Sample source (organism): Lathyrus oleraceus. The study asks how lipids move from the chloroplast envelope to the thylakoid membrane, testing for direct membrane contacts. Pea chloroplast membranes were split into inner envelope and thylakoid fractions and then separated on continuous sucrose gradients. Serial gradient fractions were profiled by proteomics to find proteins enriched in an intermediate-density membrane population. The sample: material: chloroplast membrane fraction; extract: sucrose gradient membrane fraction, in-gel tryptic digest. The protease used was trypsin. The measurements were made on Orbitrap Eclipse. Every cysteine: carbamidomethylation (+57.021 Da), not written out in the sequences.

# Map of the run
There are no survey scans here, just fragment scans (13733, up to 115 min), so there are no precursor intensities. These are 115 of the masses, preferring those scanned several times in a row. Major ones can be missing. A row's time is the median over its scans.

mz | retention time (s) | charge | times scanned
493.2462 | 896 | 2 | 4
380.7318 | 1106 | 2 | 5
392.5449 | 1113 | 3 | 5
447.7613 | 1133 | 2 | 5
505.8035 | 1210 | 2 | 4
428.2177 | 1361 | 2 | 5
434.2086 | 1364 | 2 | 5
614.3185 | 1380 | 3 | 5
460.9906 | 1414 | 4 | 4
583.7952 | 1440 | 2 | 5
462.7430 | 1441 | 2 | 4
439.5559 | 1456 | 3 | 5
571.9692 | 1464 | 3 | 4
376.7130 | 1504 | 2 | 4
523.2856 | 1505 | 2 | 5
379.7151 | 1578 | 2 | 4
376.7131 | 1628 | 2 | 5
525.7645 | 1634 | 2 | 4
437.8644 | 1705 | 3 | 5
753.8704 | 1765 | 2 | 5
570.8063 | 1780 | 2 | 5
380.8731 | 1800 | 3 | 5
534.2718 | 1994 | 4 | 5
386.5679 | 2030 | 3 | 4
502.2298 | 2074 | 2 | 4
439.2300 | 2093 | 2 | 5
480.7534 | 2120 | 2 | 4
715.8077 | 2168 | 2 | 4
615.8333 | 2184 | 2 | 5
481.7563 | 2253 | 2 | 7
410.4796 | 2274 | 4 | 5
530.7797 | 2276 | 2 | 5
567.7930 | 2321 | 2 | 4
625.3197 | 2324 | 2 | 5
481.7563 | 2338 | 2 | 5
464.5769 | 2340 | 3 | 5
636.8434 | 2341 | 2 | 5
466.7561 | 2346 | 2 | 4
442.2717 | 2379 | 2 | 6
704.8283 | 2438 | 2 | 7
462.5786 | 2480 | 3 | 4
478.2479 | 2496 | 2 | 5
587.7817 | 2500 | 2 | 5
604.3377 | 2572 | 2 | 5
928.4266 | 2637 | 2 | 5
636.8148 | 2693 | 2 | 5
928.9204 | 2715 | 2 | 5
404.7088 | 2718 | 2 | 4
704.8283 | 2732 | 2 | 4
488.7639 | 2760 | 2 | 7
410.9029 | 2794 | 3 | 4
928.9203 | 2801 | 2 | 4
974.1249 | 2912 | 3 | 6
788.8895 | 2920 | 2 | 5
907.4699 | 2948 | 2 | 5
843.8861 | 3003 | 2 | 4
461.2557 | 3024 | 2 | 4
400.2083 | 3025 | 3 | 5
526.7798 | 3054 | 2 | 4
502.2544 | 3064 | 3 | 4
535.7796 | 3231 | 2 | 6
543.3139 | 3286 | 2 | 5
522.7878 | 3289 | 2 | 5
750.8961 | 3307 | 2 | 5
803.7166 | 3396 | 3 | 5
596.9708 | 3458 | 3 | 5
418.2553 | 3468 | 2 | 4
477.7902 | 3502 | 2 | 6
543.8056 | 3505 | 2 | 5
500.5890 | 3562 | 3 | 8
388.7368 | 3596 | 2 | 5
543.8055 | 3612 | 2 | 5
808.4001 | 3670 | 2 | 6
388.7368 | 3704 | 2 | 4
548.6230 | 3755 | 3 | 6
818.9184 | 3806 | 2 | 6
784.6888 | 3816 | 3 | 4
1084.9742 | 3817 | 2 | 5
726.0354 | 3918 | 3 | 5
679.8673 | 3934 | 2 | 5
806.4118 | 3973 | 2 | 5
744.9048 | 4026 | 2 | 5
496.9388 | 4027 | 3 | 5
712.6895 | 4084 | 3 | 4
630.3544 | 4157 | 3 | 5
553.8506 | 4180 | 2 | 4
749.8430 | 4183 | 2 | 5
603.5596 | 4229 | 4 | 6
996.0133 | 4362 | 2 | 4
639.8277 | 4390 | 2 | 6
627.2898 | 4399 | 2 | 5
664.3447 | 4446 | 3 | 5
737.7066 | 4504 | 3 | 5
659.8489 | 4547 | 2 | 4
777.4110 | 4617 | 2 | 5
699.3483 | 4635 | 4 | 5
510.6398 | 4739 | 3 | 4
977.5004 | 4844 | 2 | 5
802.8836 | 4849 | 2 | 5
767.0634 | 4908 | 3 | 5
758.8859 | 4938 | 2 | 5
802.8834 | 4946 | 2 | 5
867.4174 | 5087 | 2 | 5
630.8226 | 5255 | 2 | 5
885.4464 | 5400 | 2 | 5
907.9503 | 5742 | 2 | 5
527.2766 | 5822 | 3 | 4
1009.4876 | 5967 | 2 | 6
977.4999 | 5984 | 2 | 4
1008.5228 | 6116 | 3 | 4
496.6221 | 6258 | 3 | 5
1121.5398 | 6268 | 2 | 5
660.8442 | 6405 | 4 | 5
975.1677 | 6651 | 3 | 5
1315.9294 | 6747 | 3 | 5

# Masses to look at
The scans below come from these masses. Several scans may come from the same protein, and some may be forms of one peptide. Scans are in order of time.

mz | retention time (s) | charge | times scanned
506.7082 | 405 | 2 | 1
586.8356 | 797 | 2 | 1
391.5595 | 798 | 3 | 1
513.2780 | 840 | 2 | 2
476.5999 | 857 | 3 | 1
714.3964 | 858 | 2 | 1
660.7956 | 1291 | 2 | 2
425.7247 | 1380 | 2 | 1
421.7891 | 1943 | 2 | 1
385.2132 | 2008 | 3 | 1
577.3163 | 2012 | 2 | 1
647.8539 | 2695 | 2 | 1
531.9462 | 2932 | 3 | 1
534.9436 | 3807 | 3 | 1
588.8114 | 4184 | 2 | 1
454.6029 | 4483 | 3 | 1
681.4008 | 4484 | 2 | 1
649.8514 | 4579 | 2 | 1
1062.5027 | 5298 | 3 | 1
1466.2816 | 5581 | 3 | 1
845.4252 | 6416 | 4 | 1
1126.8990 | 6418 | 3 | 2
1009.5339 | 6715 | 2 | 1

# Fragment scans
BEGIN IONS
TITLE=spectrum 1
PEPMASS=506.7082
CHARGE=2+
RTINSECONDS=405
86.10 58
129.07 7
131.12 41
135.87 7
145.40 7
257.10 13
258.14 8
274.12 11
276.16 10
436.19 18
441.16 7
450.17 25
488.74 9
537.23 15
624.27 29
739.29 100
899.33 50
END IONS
Interpreted peaks:
276.16,y2
436.19,y3
537.23,y4
624.27,y5
739.29,y6
899.33,y7
450.17,y7++
274.12,b2
258.14,y2-H2O
441.16,y7-H2O++
86.10,imm L/I
Best match: LCDSTCEK (prob. 0.99)

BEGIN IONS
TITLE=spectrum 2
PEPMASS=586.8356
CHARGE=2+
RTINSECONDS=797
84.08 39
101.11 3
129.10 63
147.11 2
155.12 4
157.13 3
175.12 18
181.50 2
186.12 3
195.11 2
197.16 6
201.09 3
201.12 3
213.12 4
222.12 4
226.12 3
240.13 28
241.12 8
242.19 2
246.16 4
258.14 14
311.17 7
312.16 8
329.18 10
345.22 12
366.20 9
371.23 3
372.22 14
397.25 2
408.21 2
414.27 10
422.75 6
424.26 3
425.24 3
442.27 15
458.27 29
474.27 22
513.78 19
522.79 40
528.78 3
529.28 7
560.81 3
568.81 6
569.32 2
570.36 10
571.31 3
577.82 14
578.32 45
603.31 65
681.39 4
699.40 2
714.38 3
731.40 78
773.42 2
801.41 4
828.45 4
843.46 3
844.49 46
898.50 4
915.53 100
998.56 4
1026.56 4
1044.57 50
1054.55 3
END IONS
Interpreted peaks:
175.12,y1
246.16,y2
345.22,y3
474.27,y4
603.31,y5
731.40,y6
366.20,y6++
844.49,y7
422.75,y7++
915.53,y8
458.27,y8++
1044.57,y9
522.79,y9++
258.14,b2
329.18,b3
442.27,b4
570.36,b5
699.40,b6
828.45,b7
998.56,b9
714.38,y6-NH3
898.50,y8-NH3
1026.56,y9-H2O
513.78,y9-H2O++
240.13,b2-H2O
241.12,b2-NH3
311.17,b3-H2O
312.16,b3-NH3
424.26,b4-H2O
425.24,b4-NH3
681.39,b6-H2O
101.11,a1
414.27,a4
578.32,p-NH3++
201.09,int. EA
242.19,int. LK
371.23,int. LKE
84.08,imm K-NH3
Best match: KEALKEEVAR (prob. 0.99)

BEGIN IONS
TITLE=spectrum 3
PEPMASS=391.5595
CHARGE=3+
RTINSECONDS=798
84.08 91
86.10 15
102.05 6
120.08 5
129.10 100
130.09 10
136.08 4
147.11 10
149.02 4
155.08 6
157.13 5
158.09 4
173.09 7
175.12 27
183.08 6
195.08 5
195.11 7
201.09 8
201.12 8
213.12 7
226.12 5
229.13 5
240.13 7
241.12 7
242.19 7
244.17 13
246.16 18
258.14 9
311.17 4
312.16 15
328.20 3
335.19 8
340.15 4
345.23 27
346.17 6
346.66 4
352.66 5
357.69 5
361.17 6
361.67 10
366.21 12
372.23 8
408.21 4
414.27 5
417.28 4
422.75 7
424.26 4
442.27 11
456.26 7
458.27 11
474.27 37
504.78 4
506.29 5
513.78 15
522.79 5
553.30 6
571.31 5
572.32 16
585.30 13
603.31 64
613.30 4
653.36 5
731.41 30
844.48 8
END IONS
The same neutral mass as scan 2, at another charge and at about the same time. Shared peaks include scan 2's y4, y5, y6, y6++, y7, y7++, y8++ and y9++.
Interpreted peaks:
175.12,y1
246.16,y2
345.23,y3
474.27,y4
603.31,y5
731.41,y6
366.21,y6++
844.48,y7
422.75,y7++
458.27,y8++
522.79,y9++
258.14,b2
442.27,b4
158.09,y1-NH3
229.13,y2-NH3
328.20,y3-NH3
456.26,y4-H2O
585.30,y5-H2O
357.69,y6-NH3++
513.78,y9-H2O++
240.13,b2-H2O
241.12,b2-NH3
311.17,b3-H2O
312.16,b3-NH3
424.26,b4-H2O
213.12,b4-NH3++
414.27,a4
173.09,int. EA-CO
183.08,int. EA-H2O
201.09,int. EA
242.19,int. LK
84.08,imm K-NH3
86.10,imm L/I
102.05,imm E
Best match: KEALKEEVAR (prob. 0.99)

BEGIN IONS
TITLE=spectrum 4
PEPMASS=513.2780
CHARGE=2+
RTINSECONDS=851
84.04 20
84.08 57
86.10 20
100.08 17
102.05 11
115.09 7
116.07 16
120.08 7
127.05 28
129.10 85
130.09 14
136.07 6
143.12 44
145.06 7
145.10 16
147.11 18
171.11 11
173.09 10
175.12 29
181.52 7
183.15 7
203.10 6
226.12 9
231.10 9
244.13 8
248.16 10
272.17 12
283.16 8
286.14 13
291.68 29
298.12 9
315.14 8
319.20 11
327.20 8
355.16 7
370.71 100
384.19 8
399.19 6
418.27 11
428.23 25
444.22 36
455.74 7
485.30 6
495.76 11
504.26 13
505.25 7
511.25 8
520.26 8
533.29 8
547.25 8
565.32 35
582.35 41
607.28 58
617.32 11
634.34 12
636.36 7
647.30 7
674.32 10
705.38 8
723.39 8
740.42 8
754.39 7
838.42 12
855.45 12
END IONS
Interpreted peaks:
175.12,y1
272.17,y2
485.30,y4
582.35,y5
291.68,y5++
327.20,y6++
740.42,y7
370.71,y7++
855.45,y8
428.23,y8++
171.11,b2
286.14,b3
754.39,b8
565.32,y5-NH3
283.16,y5-NH3++
636.36,y6-NH3
723.39,y7-NH3
838.42,y8-NH3
355.16,b4-H2O
143.12,a2
226.12,int. APG
86.10,imm L/I
Best match: GLN(+0.98)SAPGRPR (prob. 0.99)

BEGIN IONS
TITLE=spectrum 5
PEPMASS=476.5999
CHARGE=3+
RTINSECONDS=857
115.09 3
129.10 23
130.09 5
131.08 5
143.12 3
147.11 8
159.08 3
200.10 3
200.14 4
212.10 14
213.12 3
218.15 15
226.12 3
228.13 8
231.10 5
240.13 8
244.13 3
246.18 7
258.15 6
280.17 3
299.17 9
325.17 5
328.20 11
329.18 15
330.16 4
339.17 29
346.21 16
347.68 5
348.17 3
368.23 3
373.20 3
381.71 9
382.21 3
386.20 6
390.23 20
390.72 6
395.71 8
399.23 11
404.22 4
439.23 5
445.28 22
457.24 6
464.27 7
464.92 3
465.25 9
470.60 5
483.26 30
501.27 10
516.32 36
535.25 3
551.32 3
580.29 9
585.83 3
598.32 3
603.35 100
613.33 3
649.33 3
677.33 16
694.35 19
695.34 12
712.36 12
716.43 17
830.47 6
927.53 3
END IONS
Interpreted peaks:
147.11,y1
218.15,y2
346.21,y3
445.28,y4
516.32,y5
603.35,y6
716.43,y7
830.47,y8
927.53,y9
464.27,y9++
585.83,y11++
258.15,b2
501.27,b4
598.32,b5
712.36,b6
129.10,y1-H2O
130.09,y1-NH3
200.14,y2-H2O
328.20,y3-H2O
329.18,y3-NH3
240.13,b2-H2O
368.23,b3-H2O
483.26,b4-H2O
694.35,b6-H2O
695.34,b6-NH3
347.68,b6-H2O++
348.17,b6-NH3++
404.22,b7-H2O++
470.60,p-H2O+++
131.08,int. SA-CO
159.08,int. SA
200.10,int. QA
212.10,int. PN
228.13,int. NI
244.13,int. KD
299.17,int. AVQ
386.20,int. NISA
Best match: EKKDPNISAVQAK (prob. 0.99)

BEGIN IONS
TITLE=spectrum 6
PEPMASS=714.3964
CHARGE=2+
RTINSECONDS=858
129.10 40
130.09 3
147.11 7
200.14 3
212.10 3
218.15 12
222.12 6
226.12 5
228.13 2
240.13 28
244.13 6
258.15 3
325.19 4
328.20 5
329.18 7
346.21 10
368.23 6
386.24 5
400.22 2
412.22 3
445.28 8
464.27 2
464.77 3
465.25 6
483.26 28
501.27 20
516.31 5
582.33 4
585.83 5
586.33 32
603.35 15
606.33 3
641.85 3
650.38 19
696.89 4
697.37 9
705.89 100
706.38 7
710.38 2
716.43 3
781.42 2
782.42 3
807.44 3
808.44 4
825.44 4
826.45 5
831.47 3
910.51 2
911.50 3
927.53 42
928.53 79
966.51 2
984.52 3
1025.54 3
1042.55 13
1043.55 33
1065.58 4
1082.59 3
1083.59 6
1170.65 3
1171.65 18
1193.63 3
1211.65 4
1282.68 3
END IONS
The same neutral mass as scan 5, in a different charge state and at about the same time. The peaks in common include scan 5's y3, y4, y5, y6, y7, y9, y9++ and y11++.
Interpreted peaks:
147.11,y1
218.15,y2
346.21,y3
445.28,y4
516.31,y5
603.35,y6
716.43,y7
927.53,y9
464.27,y9++
1042.55,y10
1170.65,y11
585.83,y11++
258.15,b2
386.24,b3
501.27,b4
825.44,b7
1082.59,b10
129.10,y1-H2O
130.09,y1-NH3
200.14,y2-H2O
328.20,y3-H2O
329.18,y3-NH3
240.13,b2-H2O
368.23,b3-H2O
483.26,b4-H2O
807.44,b7-H2O
212.10,int. PN
228.13,int. NI
244.13,int. KD
325.19,int. PNI
412.22,int. PNIS
582.33,int. PNISAV
Best match: EKKDPNISAVQAK (prob. 0.99)

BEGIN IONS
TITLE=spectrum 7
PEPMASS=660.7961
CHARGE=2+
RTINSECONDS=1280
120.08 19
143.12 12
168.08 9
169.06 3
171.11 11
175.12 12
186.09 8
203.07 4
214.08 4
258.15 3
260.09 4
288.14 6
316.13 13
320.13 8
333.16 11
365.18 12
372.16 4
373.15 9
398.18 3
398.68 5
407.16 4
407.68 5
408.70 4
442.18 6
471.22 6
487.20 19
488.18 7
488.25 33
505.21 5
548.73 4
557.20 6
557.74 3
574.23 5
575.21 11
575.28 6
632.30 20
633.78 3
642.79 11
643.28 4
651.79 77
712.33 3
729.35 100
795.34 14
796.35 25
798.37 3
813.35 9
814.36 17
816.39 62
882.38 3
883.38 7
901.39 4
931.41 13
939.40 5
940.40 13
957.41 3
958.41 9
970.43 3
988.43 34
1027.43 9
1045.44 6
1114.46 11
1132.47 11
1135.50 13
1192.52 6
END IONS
Interpreted peaks:
175.12,y1
488.25,y4
575.28,y5
632.30,y6
729.35,y7
365.18,y7++
816.39,y8
408.70,y8++
931.41,y9
988.43,y10
1135.50,y11
1192.52,y12
186.09,b2
333.16,b3
471.22,y4-NH3
712.33,y7-NH3
798.37,y8-H2O
970.43,y10-H2O
168.08,b2-H2O
169.06,b2-NH3
316.13,b3-NH3
372.16,b4-H2O
373.15,b4-NH3
487.20,b5-H2O
488.18,b5-NH3
574.23,b6-H2O
575.21,b6-NH3
651.79,p-H2O++
203.07,int. DS
260.09,int. GDS
320.13,int. FGD
120.08,imm F
Best match: QGFGDSPGSPSER (prob. 0.99)

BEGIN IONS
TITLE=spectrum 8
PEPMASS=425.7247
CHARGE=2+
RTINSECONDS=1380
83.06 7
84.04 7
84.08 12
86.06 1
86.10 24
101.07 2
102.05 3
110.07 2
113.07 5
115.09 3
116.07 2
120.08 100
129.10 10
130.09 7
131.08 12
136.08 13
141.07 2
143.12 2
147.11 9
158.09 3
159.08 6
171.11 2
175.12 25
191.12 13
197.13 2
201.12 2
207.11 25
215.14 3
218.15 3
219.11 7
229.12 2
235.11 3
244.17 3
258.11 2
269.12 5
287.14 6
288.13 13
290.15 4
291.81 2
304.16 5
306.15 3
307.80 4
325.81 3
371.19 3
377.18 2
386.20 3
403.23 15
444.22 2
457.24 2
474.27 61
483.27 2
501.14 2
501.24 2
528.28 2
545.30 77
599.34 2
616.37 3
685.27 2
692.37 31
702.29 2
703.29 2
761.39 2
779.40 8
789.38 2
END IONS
Interpreted peaks:
175.12,y1
304.16,y2
403.23,y3
474.27,y4
545.30,y5
692.37,y6
779.40,y7
159.08,b2
306.15,b3
377.18,b4
158.09,y1-NH3
287.14,y2-NH3
386.20,y3-NH3
457.24,y4-NH3
528.28,y5-NH3
761.39,y7-H2O
141.07,b2-H2O
288.13,b3-H2O
131.08,a2
143.12,int. AV-CO
171.11,int. AV
191.12,int. FA-CO
201.12,int. VE-CO
207.11,int. SF-CO
219.11,int. FA
229.12,int. VE
235.11,int. SF
290.15,int. FAA
371.19,int. AAVE
84.04,imm E-H2O
102.05,imm E
120.08,imm F
Best match: ASFAAVER (prob. 0.99)

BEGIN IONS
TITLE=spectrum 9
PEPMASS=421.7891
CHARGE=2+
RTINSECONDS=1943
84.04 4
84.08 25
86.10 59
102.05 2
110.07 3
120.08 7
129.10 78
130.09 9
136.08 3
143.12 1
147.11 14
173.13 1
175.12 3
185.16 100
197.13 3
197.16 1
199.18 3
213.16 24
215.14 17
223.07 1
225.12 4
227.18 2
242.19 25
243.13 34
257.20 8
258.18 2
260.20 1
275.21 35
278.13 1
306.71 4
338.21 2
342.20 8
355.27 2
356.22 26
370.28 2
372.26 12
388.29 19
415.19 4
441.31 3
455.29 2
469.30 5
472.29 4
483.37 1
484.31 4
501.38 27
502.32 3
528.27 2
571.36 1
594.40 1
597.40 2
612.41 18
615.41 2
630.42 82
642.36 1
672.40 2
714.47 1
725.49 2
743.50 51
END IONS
Interpreted peaks:
147.11,y1
275.21,y2
388.29,y3
501.38,y4
630.42,y5
743.50,y6
372.26,y6++
213.16,b2
342.20,b3
455.29,b4
129.10,y1-H2O
130.09,y1-NH3
257.20,y2-H2O
258.18,y2-NH3
370.28,y3-H2O
483.37,y4-H2O
612.41,y5-H2O
306.71,y5-H2O++
725.49,y6-H2O
185.16,a2
199.18,int. LL-CO
215.14,int. LE-CO
225.12,int. LE-H2O
227.18,int. LL
242.19,int. LK
243.13,int. LE
338.21,int. LEL-H2O
355.27,int. LLK
356.22,int. LEL
469.30,int. LELL
484.31,int. ELLK
84.04,imm E-H2O
84.08,imm K-NH3
86.10,imm L/I
102.05,imm E
Best match: VLELLKK (prob. 0.98)

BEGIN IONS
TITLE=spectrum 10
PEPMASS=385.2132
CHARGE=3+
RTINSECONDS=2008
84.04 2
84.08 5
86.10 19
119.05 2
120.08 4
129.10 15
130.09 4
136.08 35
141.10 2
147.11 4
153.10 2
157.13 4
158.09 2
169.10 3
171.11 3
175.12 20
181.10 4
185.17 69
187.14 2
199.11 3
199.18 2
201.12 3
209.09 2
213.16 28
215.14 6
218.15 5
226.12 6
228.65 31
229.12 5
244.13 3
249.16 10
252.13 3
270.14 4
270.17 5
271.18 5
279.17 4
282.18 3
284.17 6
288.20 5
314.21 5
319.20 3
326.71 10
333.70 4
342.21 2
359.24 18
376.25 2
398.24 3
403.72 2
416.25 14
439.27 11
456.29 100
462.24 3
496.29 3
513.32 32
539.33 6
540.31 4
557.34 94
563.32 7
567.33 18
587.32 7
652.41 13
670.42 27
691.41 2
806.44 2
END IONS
Interpreted peaks:
147.11,y1
218.15,y2
319.20,y3
416.25,y4
563.32,y5
691.41,y6
806.44,y7
403.72,y7++
129.10,y1-H2O
130.09,y1-NH3
201.12,y2-NH3
398.24,y4-H2O
249.16,a2
84.08,imm K-NH3
86.10,imm L/I
120.08,imm F
136.08,imm Y
Best match: YLADKFPTAK (prob. 0.99)
Further peaks fit a co-eluting peptide: VLTPALR/2 at m/z 385.25, with y1 175.12, b2 213.16, y2 288.20, b3 314.21, y3 359.24, y4 456.29, y5 557.34, y6 670.42

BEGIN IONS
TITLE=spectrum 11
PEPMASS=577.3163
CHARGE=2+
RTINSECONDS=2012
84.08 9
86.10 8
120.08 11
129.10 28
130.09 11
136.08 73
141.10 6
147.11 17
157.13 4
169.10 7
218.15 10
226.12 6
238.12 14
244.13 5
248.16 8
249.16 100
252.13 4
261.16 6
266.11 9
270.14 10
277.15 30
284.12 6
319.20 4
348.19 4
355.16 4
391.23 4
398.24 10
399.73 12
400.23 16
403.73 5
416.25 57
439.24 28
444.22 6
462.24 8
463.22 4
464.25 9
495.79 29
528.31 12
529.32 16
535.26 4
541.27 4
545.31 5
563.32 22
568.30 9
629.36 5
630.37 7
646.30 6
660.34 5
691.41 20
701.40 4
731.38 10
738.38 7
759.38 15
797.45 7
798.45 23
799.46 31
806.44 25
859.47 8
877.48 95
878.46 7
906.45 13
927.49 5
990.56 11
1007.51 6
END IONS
Same neutral mass as scan 10, at another charge and at about the same time. The peaks in common include that scan's y1, y2, y3, y4, y5, y6, y7 and y7++.
Interpreted peaks:
147.11,y1
218.15,y2
319.20,y3
416.25,y4
563.32,y5
691.41,y6
806.44,y7
403.73,y7++
877.48,y8
439.24,y8++
990.56,y9
495.79,y9++
277.15,b2
348.19,b3
463.22,b4
738.38,b6
129.10,y1-H2O
130.09,y1-NH3
398.24,y4-H2O
545.31,y5-H2O
859.47,y8-H2O
249.16,a2
244.13,int. DK
252.13,int. PTA-H2O
270.14,int. PTA
462.24,int. ADKF
84.08,imm K-NH3
86.10,imm L/I
120.08,imm F
136.08,imm Y
Best match: YLADKFPTAK (prob. 0.99)

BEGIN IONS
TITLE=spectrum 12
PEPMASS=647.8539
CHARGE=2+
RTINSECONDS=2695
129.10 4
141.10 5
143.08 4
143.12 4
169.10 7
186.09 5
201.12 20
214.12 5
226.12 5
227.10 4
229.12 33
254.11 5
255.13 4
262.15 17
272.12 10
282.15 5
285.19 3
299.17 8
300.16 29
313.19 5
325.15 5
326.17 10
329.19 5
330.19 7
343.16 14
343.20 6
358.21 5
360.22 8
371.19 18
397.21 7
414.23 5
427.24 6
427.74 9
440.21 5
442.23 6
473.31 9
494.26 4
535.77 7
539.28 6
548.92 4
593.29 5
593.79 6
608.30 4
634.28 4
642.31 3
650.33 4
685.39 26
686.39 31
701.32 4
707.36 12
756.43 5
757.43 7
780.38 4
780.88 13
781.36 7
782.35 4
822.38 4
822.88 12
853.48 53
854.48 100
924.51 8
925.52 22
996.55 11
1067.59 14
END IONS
Interpreted peaks:
360.22,y3
473.31,y4
685.39,y6
343.20,y6++
756.43,y7
853.48,y8
427.24,y8++
924.51,y9
229.12,b2
300.16,b3
371.19,b4
442.23,b5
539.28,b6
129.10,y1-H2O
282.15,b3-H2O
201.12,a2
414.23,a5
214.12,int. AAA
254.11,int. EAA-H2O
272.12,int. EAA
326.17,int. PDI
343.16,int. DIN
397.21,int. APDI
440.21,int. PDIN
494.26,int. PAPDI
608.30,int. PAPDIN
Best match: VEAAAPAPDINVK (prob. 0.99)

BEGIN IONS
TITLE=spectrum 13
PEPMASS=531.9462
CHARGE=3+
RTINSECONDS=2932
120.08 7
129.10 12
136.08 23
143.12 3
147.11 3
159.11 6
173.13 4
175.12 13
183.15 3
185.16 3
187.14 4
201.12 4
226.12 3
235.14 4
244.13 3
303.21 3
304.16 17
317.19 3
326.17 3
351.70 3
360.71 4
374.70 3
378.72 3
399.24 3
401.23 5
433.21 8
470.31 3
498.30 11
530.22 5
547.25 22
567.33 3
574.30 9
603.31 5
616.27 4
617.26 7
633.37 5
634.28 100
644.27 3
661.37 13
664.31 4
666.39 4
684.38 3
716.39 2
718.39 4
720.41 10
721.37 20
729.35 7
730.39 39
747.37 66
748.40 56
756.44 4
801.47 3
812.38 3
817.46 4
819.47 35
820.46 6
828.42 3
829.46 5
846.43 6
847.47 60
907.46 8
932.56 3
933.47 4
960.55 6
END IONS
Interpreted peaks:
175.12,y1
304.16,y2
433.21,y3
547.25,y4
634.28,y5
747.37,y6
846.43,y7
933.47,y8
399.24,b3
498.30,b4
661.37,b5
748.40,b6
374.70,b6++
847.47,b7
960.55,b8
530.22,y4-NH3
616.27,y5-H2O
617.26,y5-NH3
729.35,y6-H2O
828.42,y7-H2O
730.39,b6-H2O
829.46,b7-H2O
470.31,a4
633.37,a5
720.41,a6
819.47,a7
932.56,a8
173.13,int. LS-CO
201.12,int. LS
136.08,imm Y
Best match: LREVYSVLSNEER (prob. 0.99)

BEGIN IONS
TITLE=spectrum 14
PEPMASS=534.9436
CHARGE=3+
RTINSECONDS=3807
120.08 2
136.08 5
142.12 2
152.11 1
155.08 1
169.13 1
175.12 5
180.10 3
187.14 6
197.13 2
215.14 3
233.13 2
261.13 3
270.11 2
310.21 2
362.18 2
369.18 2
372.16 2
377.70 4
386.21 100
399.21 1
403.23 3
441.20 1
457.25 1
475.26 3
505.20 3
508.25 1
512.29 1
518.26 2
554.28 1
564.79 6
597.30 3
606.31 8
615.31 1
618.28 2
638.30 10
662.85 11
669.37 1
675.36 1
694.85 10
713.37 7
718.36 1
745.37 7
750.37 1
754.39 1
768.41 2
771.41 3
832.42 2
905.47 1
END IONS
Interpreted peaks:
175.12,y1
403.23,y3
518.26,y4
771.41,y6
386.21,y6++
508.25,y8++
564.79,y9++
638.30,y10++
694.85,y11++
745.37,y12++
215.14,b2
475.26,b4
832.42,b7
754.39,y6-NH3
377.70,y6-NH3++
606.31,y10-CH4SO++
662.85,y11-CH4SO++
713.37,y12-CH4SO++
197.13,b2-H2O
310.21,b3-H2O
457.25,b4-H2O
768.41,b7-CH4SO
187.14,a2
233.13,int. IM(+15.99)-CO
261.13,int. IM(+15.99)
362.18,int. TIM(+15.99)
505.20,int. M(+15.99)IED
597.30,int. PRDVE
Best match: LTIM(+15.99)IEDPRDVER (prob. 0.99)

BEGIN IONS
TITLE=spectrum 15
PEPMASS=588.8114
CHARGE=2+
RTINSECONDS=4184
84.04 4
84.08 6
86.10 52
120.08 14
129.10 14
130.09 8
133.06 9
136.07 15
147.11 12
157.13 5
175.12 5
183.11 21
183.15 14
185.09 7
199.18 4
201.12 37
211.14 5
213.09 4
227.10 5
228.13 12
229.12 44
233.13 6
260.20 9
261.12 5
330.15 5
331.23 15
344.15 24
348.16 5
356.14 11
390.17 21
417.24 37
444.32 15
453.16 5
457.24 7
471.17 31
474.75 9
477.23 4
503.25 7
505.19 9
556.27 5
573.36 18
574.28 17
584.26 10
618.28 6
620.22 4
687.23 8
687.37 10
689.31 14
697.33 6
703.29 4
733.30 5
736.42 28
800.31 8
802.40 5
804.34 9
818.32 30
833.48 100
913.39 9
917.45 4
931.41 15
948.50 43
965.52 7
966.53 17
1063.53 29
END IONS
Interpreted peaks:
147.11,y1
260.20,y2
331.23,y3
444.32,y4
573.36,y5
736.42,y6
833.48,y7
417.24,y7++
948.50,y8
474.75,y8++
1063.53,y9
229.12,b2
344.15,b3
733.30,b6
129.10,y1-H2O
130.09,y1-NH3
201.12,a2
185.09,int. DP-CO
213.09,int. DP
233.13,int. PY-CO
261.12,int. PY
390.17,int. PYE
477.23,int. YEIA
503.25,int. PYEI
505.19,int. DPYE
574.28,int. PYEIA
687.37,int. PYEIAL
84.04,imm E-H2O
84.08,imm K-NH3
86.10,imm L/I
136.07,imm Y
Best match: LDDPYEIALK (prob. 0.99)

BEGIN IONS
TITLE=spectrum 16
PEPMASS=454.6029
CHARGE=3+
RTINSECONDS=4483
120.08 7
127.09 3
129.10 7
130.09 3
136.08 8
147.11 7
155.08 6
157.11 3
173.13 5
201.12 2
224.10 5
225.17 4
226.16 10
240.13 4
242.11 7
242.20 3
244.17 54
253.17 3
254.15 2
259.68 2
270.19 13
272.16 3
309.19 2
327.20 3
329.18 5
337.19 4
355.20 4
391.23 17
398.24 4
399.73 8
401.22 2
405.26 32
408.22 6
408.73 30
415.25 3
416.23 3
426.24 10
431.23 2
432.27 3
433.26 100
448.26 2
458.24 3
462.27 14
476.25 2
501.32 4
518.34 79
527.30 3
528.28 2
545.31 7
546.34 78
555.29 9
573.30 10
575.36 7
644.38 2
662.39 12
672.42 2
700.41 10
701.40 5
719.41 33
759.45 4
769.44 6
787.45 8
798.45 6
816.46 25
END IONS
Interpreted peaks:
147.11,y1
244.17,y2
391.23,y3
462.27,y4
575.36,y5
662.39,y6
719.41,y7
816.46,y8
408.73,y8++
270.19,b2
433.26,b3
546.34,b4
700.41,b6
787.45,b7
129.10,y1-H2O
130.09,y1-NH3
226.16,y2-H2O
644.38,y6-H2O
701.40,y7-H2O
798.45,y8-H2O
399.73,y8-H2O++
253.17,b2-NH3
127.09,b2-NH3++
415.25,b3-H2O
416.23,b3-NH3
769.44,b7-H2O
242.20,a2
405.26,a3
518.34,a4
672.42,a6
759.45,a7
155.08,int. PG
173.13,int. SL-CO
201.12,int. SL
224.10,int. PGS-H2O
242.11,int. PGS
254.15,int. SLA-H2O
272.16,int. SLA
329.18,int. GSLA
355.20,int. IPGS
426.24,int. PGSLA
431.23,int. YIPG
573.30,int. PGSLAF
120.08,imm F
136.08,imm Y
Best match: RLYIPGSLAFPK (prob. 0.99)

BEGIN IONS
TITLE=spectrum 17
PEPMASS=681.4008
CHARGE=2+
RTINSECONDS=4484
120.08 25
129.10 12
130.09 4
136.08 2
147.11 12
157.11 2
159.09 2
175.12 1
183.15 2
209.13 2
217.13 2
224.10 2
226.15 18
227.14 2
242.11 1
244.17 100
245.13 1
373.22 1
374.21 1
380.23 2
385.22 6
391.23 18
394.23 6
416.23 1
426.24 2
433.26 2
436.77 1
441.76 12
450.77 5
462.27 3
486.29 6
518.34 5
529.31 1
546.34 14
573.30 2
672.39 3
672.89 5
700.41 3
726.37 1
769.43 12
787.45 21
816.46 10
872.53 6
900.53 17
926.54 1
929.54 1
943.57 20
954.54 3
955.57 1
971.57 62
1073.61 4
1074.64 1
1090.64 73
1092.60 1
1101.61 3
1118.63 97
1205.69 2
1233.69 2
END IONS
Same neutral mass as scan 16, at another charge and at about the same time. Recurring here: scan 16's b4, b6, b7, y1, y2, y3, y4 and y8.
Interpreted peaks:
147.11,y1
244.17,y2
391.23,y3
462.27,y4
816.46,y8
929.54,y9
1205.69,y11
433.26,b3
546.34,b4
700.41,b6
787.45,b7
394.23,b7++
900.53,b8
450.77,b8++
971.57,b9
486.29,b9++
1118.63,b10
129.10,y1-H2O
130.09,y1-NH3
226.15,y2-H2O
227.14,y2-NH3
373.22,y3-H2O
374.21,y3-NH3
416.23,b3-NH3
529.31,b4-NH3
769.43,b7-H2O
385.22,b7-H2O++
441.76,b8-H2O++
954.54,b9-NH3
1101.61,b10-NH3
518.34,a4
872.53,a8
943.57,a9
1090.64,a10
672.39,p-H2O++
672.89,p-NH3++
217.13,int. FP-CO
224.10,int. PGS-H2O
242.11,int. PGS
245.13,int. FP
426.24,int. PGSLA
573.30,int. PGSLAF
120.08,imm F
136.08,imm Y
Best match: RLYIPGSLAFPK (prob. 0.99)

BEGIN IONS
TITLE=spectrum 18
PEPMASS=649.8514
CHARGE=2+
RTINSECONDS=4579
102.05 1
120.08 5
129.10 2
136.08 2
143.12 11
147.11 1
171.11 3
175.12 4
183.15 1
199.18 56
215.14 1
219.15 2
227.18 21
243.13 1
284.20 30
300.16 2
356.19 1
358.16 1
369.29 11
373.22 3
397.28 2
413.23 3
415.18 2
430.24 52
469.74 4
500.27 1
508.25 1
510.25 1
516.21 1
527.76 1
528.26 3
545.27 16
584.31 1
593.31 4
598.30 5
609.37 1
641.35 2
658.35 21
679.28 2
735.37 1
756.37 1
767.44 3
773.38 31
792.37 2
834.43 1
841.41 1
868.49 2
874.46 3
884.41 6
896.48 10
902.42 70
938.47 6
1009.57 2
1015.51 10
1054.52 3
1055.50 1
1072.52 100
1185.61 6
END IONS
Interpreted peaks:
175.12,y1
373.22,y3
430.24,y4
545.27,y5
658.35,y6
773.38,y7
902.42,y8
1015.51,y9
508.25,y9++
1072.52,y10
1185.61,y11
593.31,y11++
227.18,b2
284.20,b3
397.28,b4
641.35,b6
356.19,y3-NH3
884.41,y8-H2O
1054.52,y10-H2O
1055.50,y10-NH3
527.76,y10-H2O++
584.31,y11-H2O++
199.18,a2
369.29,a4
143.12,int. LG-CO
171.11,int. LG
215.14,int. IE-CO
243.13,int. IE
300.16,int. GIE
358.16,int. IED
415.18,int. GIED
102.05,imm E
Best match: LLGIEDLDGPTR (prob. 0.99)

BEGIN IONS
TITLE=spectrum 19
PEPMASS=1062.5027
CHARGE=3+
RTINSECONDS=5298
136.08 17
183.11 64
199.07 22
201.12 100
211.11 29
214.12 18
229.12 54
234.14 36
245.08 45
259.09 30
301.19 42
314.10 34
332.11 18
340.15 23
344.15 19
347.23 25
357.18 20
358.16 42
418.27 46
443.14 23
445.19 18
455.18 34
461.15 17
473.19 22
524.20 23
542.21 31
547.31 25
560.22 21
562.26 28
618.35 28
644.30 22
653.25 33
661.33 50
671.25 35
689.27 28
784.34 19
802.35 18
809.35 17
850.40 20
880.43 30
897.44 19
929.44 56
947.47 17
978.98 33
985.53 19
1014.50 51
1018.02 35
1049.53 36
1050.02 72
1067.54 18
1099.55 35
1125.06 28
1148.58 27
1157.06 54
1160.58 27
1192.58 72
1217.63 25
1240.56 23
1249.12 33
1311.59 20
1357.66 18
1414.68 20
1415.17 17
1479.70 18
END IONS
Interpreted peaks:
234.14,y2
347.23,y3
418.27,y4
547.31,y5
618.35,y6
1049.53,y10
850.40,y16++
929.44,y18++
978.98,y19++
1014.50,y20++
1050.02,y21++
1099.55,y22++
1157.06,y23++
1192.58,y24++
1249.12,y25++
229.12,b2
358.16,b3
473.19,b4
560.22,b5
689.27,b6
802.35,b7
985.53,y10-CH4SO
897.44,y18-CH4SO++
1018.02,y21-CH4SO++
1067.54,y22-CH4SO++
1125.06,y23-CH4SO++
1160.58,y24-CH4SO++
211.11,b2-H2O
340.15,b3-H2O
455.18,b4-H2O
542.21,b5-H2O
671.25,b6-H2O
784.34,b7-H2O
1311.59,b26-NH3++
201.12,a2
445.19,a4
245.08,int. ED
314.10,int. EDS-H2O
332.11,int. EDS
344.15,int. VED
357.18,int. ADVA
461.15,int. EDSE
Best match: EVEDSELADVAAVSAGNNHEVGNM(+15.99)IAEALSK (prob. 0.99)

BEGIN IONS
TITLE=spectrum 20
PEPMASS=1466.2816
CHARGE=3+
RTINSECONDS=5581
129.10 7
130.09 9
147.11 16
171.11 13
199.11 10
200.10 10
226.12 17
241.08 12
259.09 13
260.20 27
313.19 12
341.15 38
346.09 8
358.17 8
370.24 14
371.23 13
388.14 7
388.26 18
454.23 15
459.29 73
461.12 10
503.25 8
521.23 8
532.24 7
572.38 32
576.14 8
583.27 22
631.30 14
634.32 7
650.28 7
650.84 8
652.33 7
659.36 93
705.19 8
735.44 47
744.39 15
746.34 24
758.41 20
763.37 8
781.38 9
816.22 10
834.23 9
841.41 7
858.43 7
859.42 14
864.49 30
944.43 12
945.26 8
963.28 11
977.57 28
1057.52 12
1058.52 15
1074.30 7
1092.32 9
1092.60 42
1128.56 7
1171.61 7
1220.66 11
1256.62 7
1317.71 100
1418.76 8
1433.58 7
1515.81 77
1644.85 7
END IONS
Interpreted peaks:
147.11,y1
260.20,y2
388.26,y3
459.29,y4
572.38,y5
735.44,y6
864.49,y7
977.57,y8
1092.60,y9
1220.66,y10
1317.71,y11
659.36,y11++
1418.76,y12
1515.81,y13
758.41,y13++
1644.85,y14
503.25,b5
631.30,b6
744.39,b7
858.43,b8
1433.58,b13
129.10,y1-H2O
130.09,y1-NH3
370.24,y3-H2O
371.23,y3-NH3
650.84,y11-NH3++
841.41,b8-NH3
171.11,int. PT-CO
199.11,int. PT
200.10,int. AQ
226.12,int. PQ
241.08,int. EE-H2O
259.09,int. EE
313.19,int. IAQ
341.15,int. PQD
346.09,int. DDD
388.14,int. EEE
454.23,int. PQDL
461.12,int. DDDD
583.27,int. PQDLE
652.33,int. PTPQDL
746.34,int. PQDLEY
Best match: VSSTQQLNDDDDDVEEDDDDDEEEEPTPQDLEYIAQIK (prob. 0.99)

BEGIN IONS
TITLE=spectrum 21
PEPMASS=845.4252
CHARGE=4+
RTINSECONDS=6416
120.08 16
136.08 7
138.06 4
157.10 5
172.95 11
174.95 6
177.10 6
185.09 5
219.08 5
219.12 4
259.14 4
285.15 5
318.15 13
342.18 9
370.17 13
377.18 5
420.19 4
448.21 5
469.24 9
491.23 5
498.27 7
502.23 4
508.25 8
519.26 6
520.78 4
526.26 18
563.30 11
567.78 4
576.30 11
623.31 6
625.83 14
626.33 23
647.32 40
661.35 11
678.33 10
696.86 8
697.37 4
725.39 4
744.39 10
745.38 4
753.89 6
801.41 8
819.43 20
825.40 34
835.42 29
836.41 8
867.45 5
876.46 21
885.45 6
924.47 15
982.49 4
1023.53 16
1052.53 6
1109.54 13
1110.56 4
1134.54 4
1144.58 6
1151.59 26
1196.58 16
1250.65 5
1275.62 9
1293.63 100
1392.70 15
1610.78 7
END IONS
Interpreted peaks:
563.30,y5
678.33,y6
825.40,y7
924.47,y8
1052.53,y9
1109.54,y10
1196.58,y11
1293.63,y12
647.32,y12++
696.86,y13++
1610.78,y15
157.10,b2
285.15,b3
342.18,b4
526.26,b6
623.31,b7
819.43,b9
876.46,b10
1023.53,b11
1151.59,b12
1250.65,b13
1275.62,y12-H2O
508.25,b6-H2O
498.27,a6
185.09,int. PS
219.08,int. AM(+15.99)
318.15,int. VAM(+15.99)
370.17,int. QGPS
377.18,int. NYV
420.19,int. AANY
469.24,int. PSGQV
626.33,int. PPVGFQ
120.08,imm F
136.08,imm Y
Best match: VGQGPSPPVGFQVAANYVAM(+15.99)VPSGQVFDSSLEK (prob. 0.99)

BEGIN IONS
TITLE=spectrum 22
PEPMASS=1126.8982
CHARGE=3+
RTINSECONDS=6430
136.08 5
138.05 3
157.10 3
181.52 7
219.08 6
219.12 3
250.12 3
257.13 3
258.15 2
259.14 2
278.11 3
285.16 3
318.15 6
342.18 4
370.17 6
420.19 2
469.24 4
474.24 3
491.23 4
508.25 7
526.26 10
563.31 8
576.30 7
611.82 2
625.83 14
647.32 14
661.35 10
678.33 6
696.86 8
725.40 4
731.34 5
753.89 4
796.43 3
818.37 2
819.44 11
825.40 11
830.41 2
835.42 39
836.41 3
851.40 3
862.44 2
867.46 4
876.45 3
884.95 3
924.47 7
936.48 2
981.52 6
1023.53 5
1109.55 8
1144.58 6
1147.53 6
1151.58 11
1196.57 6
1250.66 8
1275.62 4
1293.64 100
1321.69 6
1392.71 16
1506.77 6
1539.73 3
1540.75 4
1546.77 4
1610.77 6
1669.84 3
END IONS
Same neutral mass as scan 21, in a different charge state and at about the same time. The peaks in common include that scan's y7, y8, y10, y11, y12, y12++, y13++ and y15.
Interpreted peaks:
563.31,y5
678.33,y6
825.40,y7
924.47,y8
1109.55,y10
1196.57,y11
1293.64,y12
647.32,y12++
696.86,y13++
1539.73,y14
1610.77,y15
157.10,b2
285.16,b3
342.18,b4
526.26,b6
819.44,b9
876.45,b10
1023.53,b11
1151.58,b12
1250.66,b13
1321.69,b14
1392.71,b15
1506.77,b16
1669.84,b17
258.15,y2-H2O
1275.62,y12-H2O
1546.77,y15-CH4SO
508.25,b6-H2O
219.08,int. AM(+15.99)
250.12,int. NY-CO
257.13,int. AAN
278.11,int. NY
318.15,int. VAM(+15.99)
370.17,int. QGPS
420.19,int. AANY
469.24,int. PSGQV
136.08,imm Y
Best match: VGQGPSPPVGFQVAANYVAM(+15.99)VPSGQVFDSSLEK (prob. 0.99)

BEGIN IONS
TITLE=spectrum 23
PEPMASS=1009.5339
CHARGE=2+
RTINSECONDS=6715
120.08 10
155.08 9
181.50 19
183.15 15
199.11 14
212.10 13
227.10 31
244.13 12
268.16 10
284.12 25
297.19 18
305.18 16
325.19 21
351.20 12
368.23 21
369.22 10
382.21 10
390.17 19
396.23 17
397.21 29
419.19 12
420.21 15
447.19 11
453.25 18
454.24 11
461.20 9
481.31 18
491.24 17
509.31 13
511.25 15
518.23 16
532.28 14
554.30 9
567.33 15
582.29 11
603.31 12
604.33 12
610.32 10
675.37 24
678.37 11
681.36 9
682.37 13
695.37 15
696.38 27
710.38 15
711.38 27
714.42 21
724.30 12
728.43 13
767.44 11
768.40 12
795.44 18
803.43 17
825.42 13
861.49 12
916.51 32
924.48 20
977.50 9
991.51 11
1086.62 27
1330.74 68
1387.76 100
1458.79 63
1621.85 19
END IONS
Interpreted peaks:
305.18,y3
420.21,y4
491.24,y5
604.33,y6
675.37,y7
803.43,y8
916.51,y9
1086.62,y11
1330.74,y13
1387.76,y14
1458.79,y15
1621.85,y16
924.48,y18++
268.16,b3
397.21,b4
155.08,int. GP
199.11,int. PE-CO
227.10,int. PE
284.12,int. GPE
390.17,int. PEY
447.19,int. GPEY
461.20,int. PEYA
120.08,imm F
Best match: IGPEYAGPFGILQALADGTK (prob. 0.99)

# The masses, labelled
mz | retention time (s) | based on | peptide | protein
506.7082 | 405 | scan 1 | LCDSTCEK | peptidylprolyl isomerase (A0A9D4VVT5)
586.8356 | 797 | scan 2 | KEALKEEVAR | Uncharacterized protein (A0A9D4ZWU9)
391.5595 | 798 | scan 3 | KEALKEEVAR | Uncharacterized protein (A0A9D4ZWU9)
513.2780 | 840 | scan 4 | GLN(+0.98)SAPGRPR | peptidylprolyl isomerase (A0A9D4VVT5)
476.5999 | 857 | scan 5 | EKKDPNISAVQAK | Uncharacterized protein (A0A9D4ZWU9)
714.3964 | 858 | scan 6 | EKKDPNISAVQAK | Uncharacterized protein (A0A9D4ZWU9)
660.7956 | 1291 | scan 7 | QGFGDSPGSPSER | a variant or close relative of TIC40
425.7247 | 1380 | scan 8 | ASFAAVER | ABC transporter B member 28 (A0A9D5GX69)
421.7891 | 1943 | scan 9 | VLELLKK | Ycf3-interacting protein 1 (A0A9D4XDN6)
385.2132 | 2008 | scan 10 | YLADKFPTAK | Methyltransferase domain-containing protein (A0A9D4VQQ2)
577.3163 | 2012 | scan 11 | YLADKFPTAK | Methyltransferase domain-containing protein (A0A9D4VQQ2)
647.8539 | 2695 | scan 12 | VEAAAPAPDINVK | TIC40
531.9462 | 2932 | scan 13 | LREVYSVLSNEER | J domain-containing protein (A0A9D4VXD5)
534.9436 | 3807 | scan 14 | LTIM(+15.99)IEDPRDVER | Ycf3-interacting protein 1 (A0A9D4XDN6)
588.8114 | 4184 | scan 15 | LDDPYEIALK | J domain-containing protein (A0A9D4VXD5)
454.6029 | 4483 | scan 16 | RLYIPGSLAFPK | peptidylprolyl isomerase (A0A9D4VVT5)
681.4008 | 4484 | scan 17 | RLYIPGSLAFPK | peptidylprolyl isomerase (A0A9D4VVT5)
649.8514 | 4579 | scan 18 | LLGIEDLDGPTR | Ycf3-interacting protein 1 (A0A9D4XDN6)
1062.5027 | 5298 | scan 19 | EVEDSELADVAAVSAGNNHEVGNM(+15.99)IAEALSK | RuBisCO large subunit-binding protein subunit beta, chloroplastic (P08927)
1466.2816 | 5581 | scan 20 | VSSTQQLNDDDDDVEEDDDDDEEEEPTPQDLEYIAQIK | Ycf3-interacting protein 1 (A0A9D4XDN6)
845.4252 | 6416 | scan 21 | VGQGPSPPVGFQVAANYVAM(+15.99)VPSGQVFDSSLEK | peptidylprolyl isomerase (A0A9D4VVT5)
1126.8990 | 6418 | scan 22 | VGQGPSPPVGFQVAANYVAM(+15.99)VPSGQVFDSSLEK | peptidylprolyl isomerase (A0A9D4VVT5)
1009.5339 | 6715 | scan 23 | IGPEYAGPFGILQALADGTK | ndhA

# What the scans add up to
- Scans 1, 4, 16, 17, 21 and 22: 4 peptides of peptidylprolyl isomerase (KIW84_075613, A0A9D4VVT5). These scans cover residues 96-103, 124-156 and 187-208 of its 232 residues.
- Scans 2, 3, 5 and 6: 2 peptides of Uncharacterized protein (KIW84_073092, A0A9D4ZWU9). These scans cover residues 104-116 and 124-133 of its 184 residues.
- Scans 7 and 12: 2 peptides of Protein TIC 40, chloroplastic (TIC40, Q8GT66) or of its close relatives.
- Scans 9, 14, 18 and 20: 4 peptides of Ycf3-interacting protein 1 (KIW84_043333, A0A9D4XDN6). These scans cover residues 75-112, 114-120, 131-143 and 146-157 of its 277 residues.
- Scans 13 and 15: 2 peptides of J domain-containing protein (KIW84_076178, A0A9D4VXD5). These scans cover residues 181-193 and 217-226 of its 276 residues.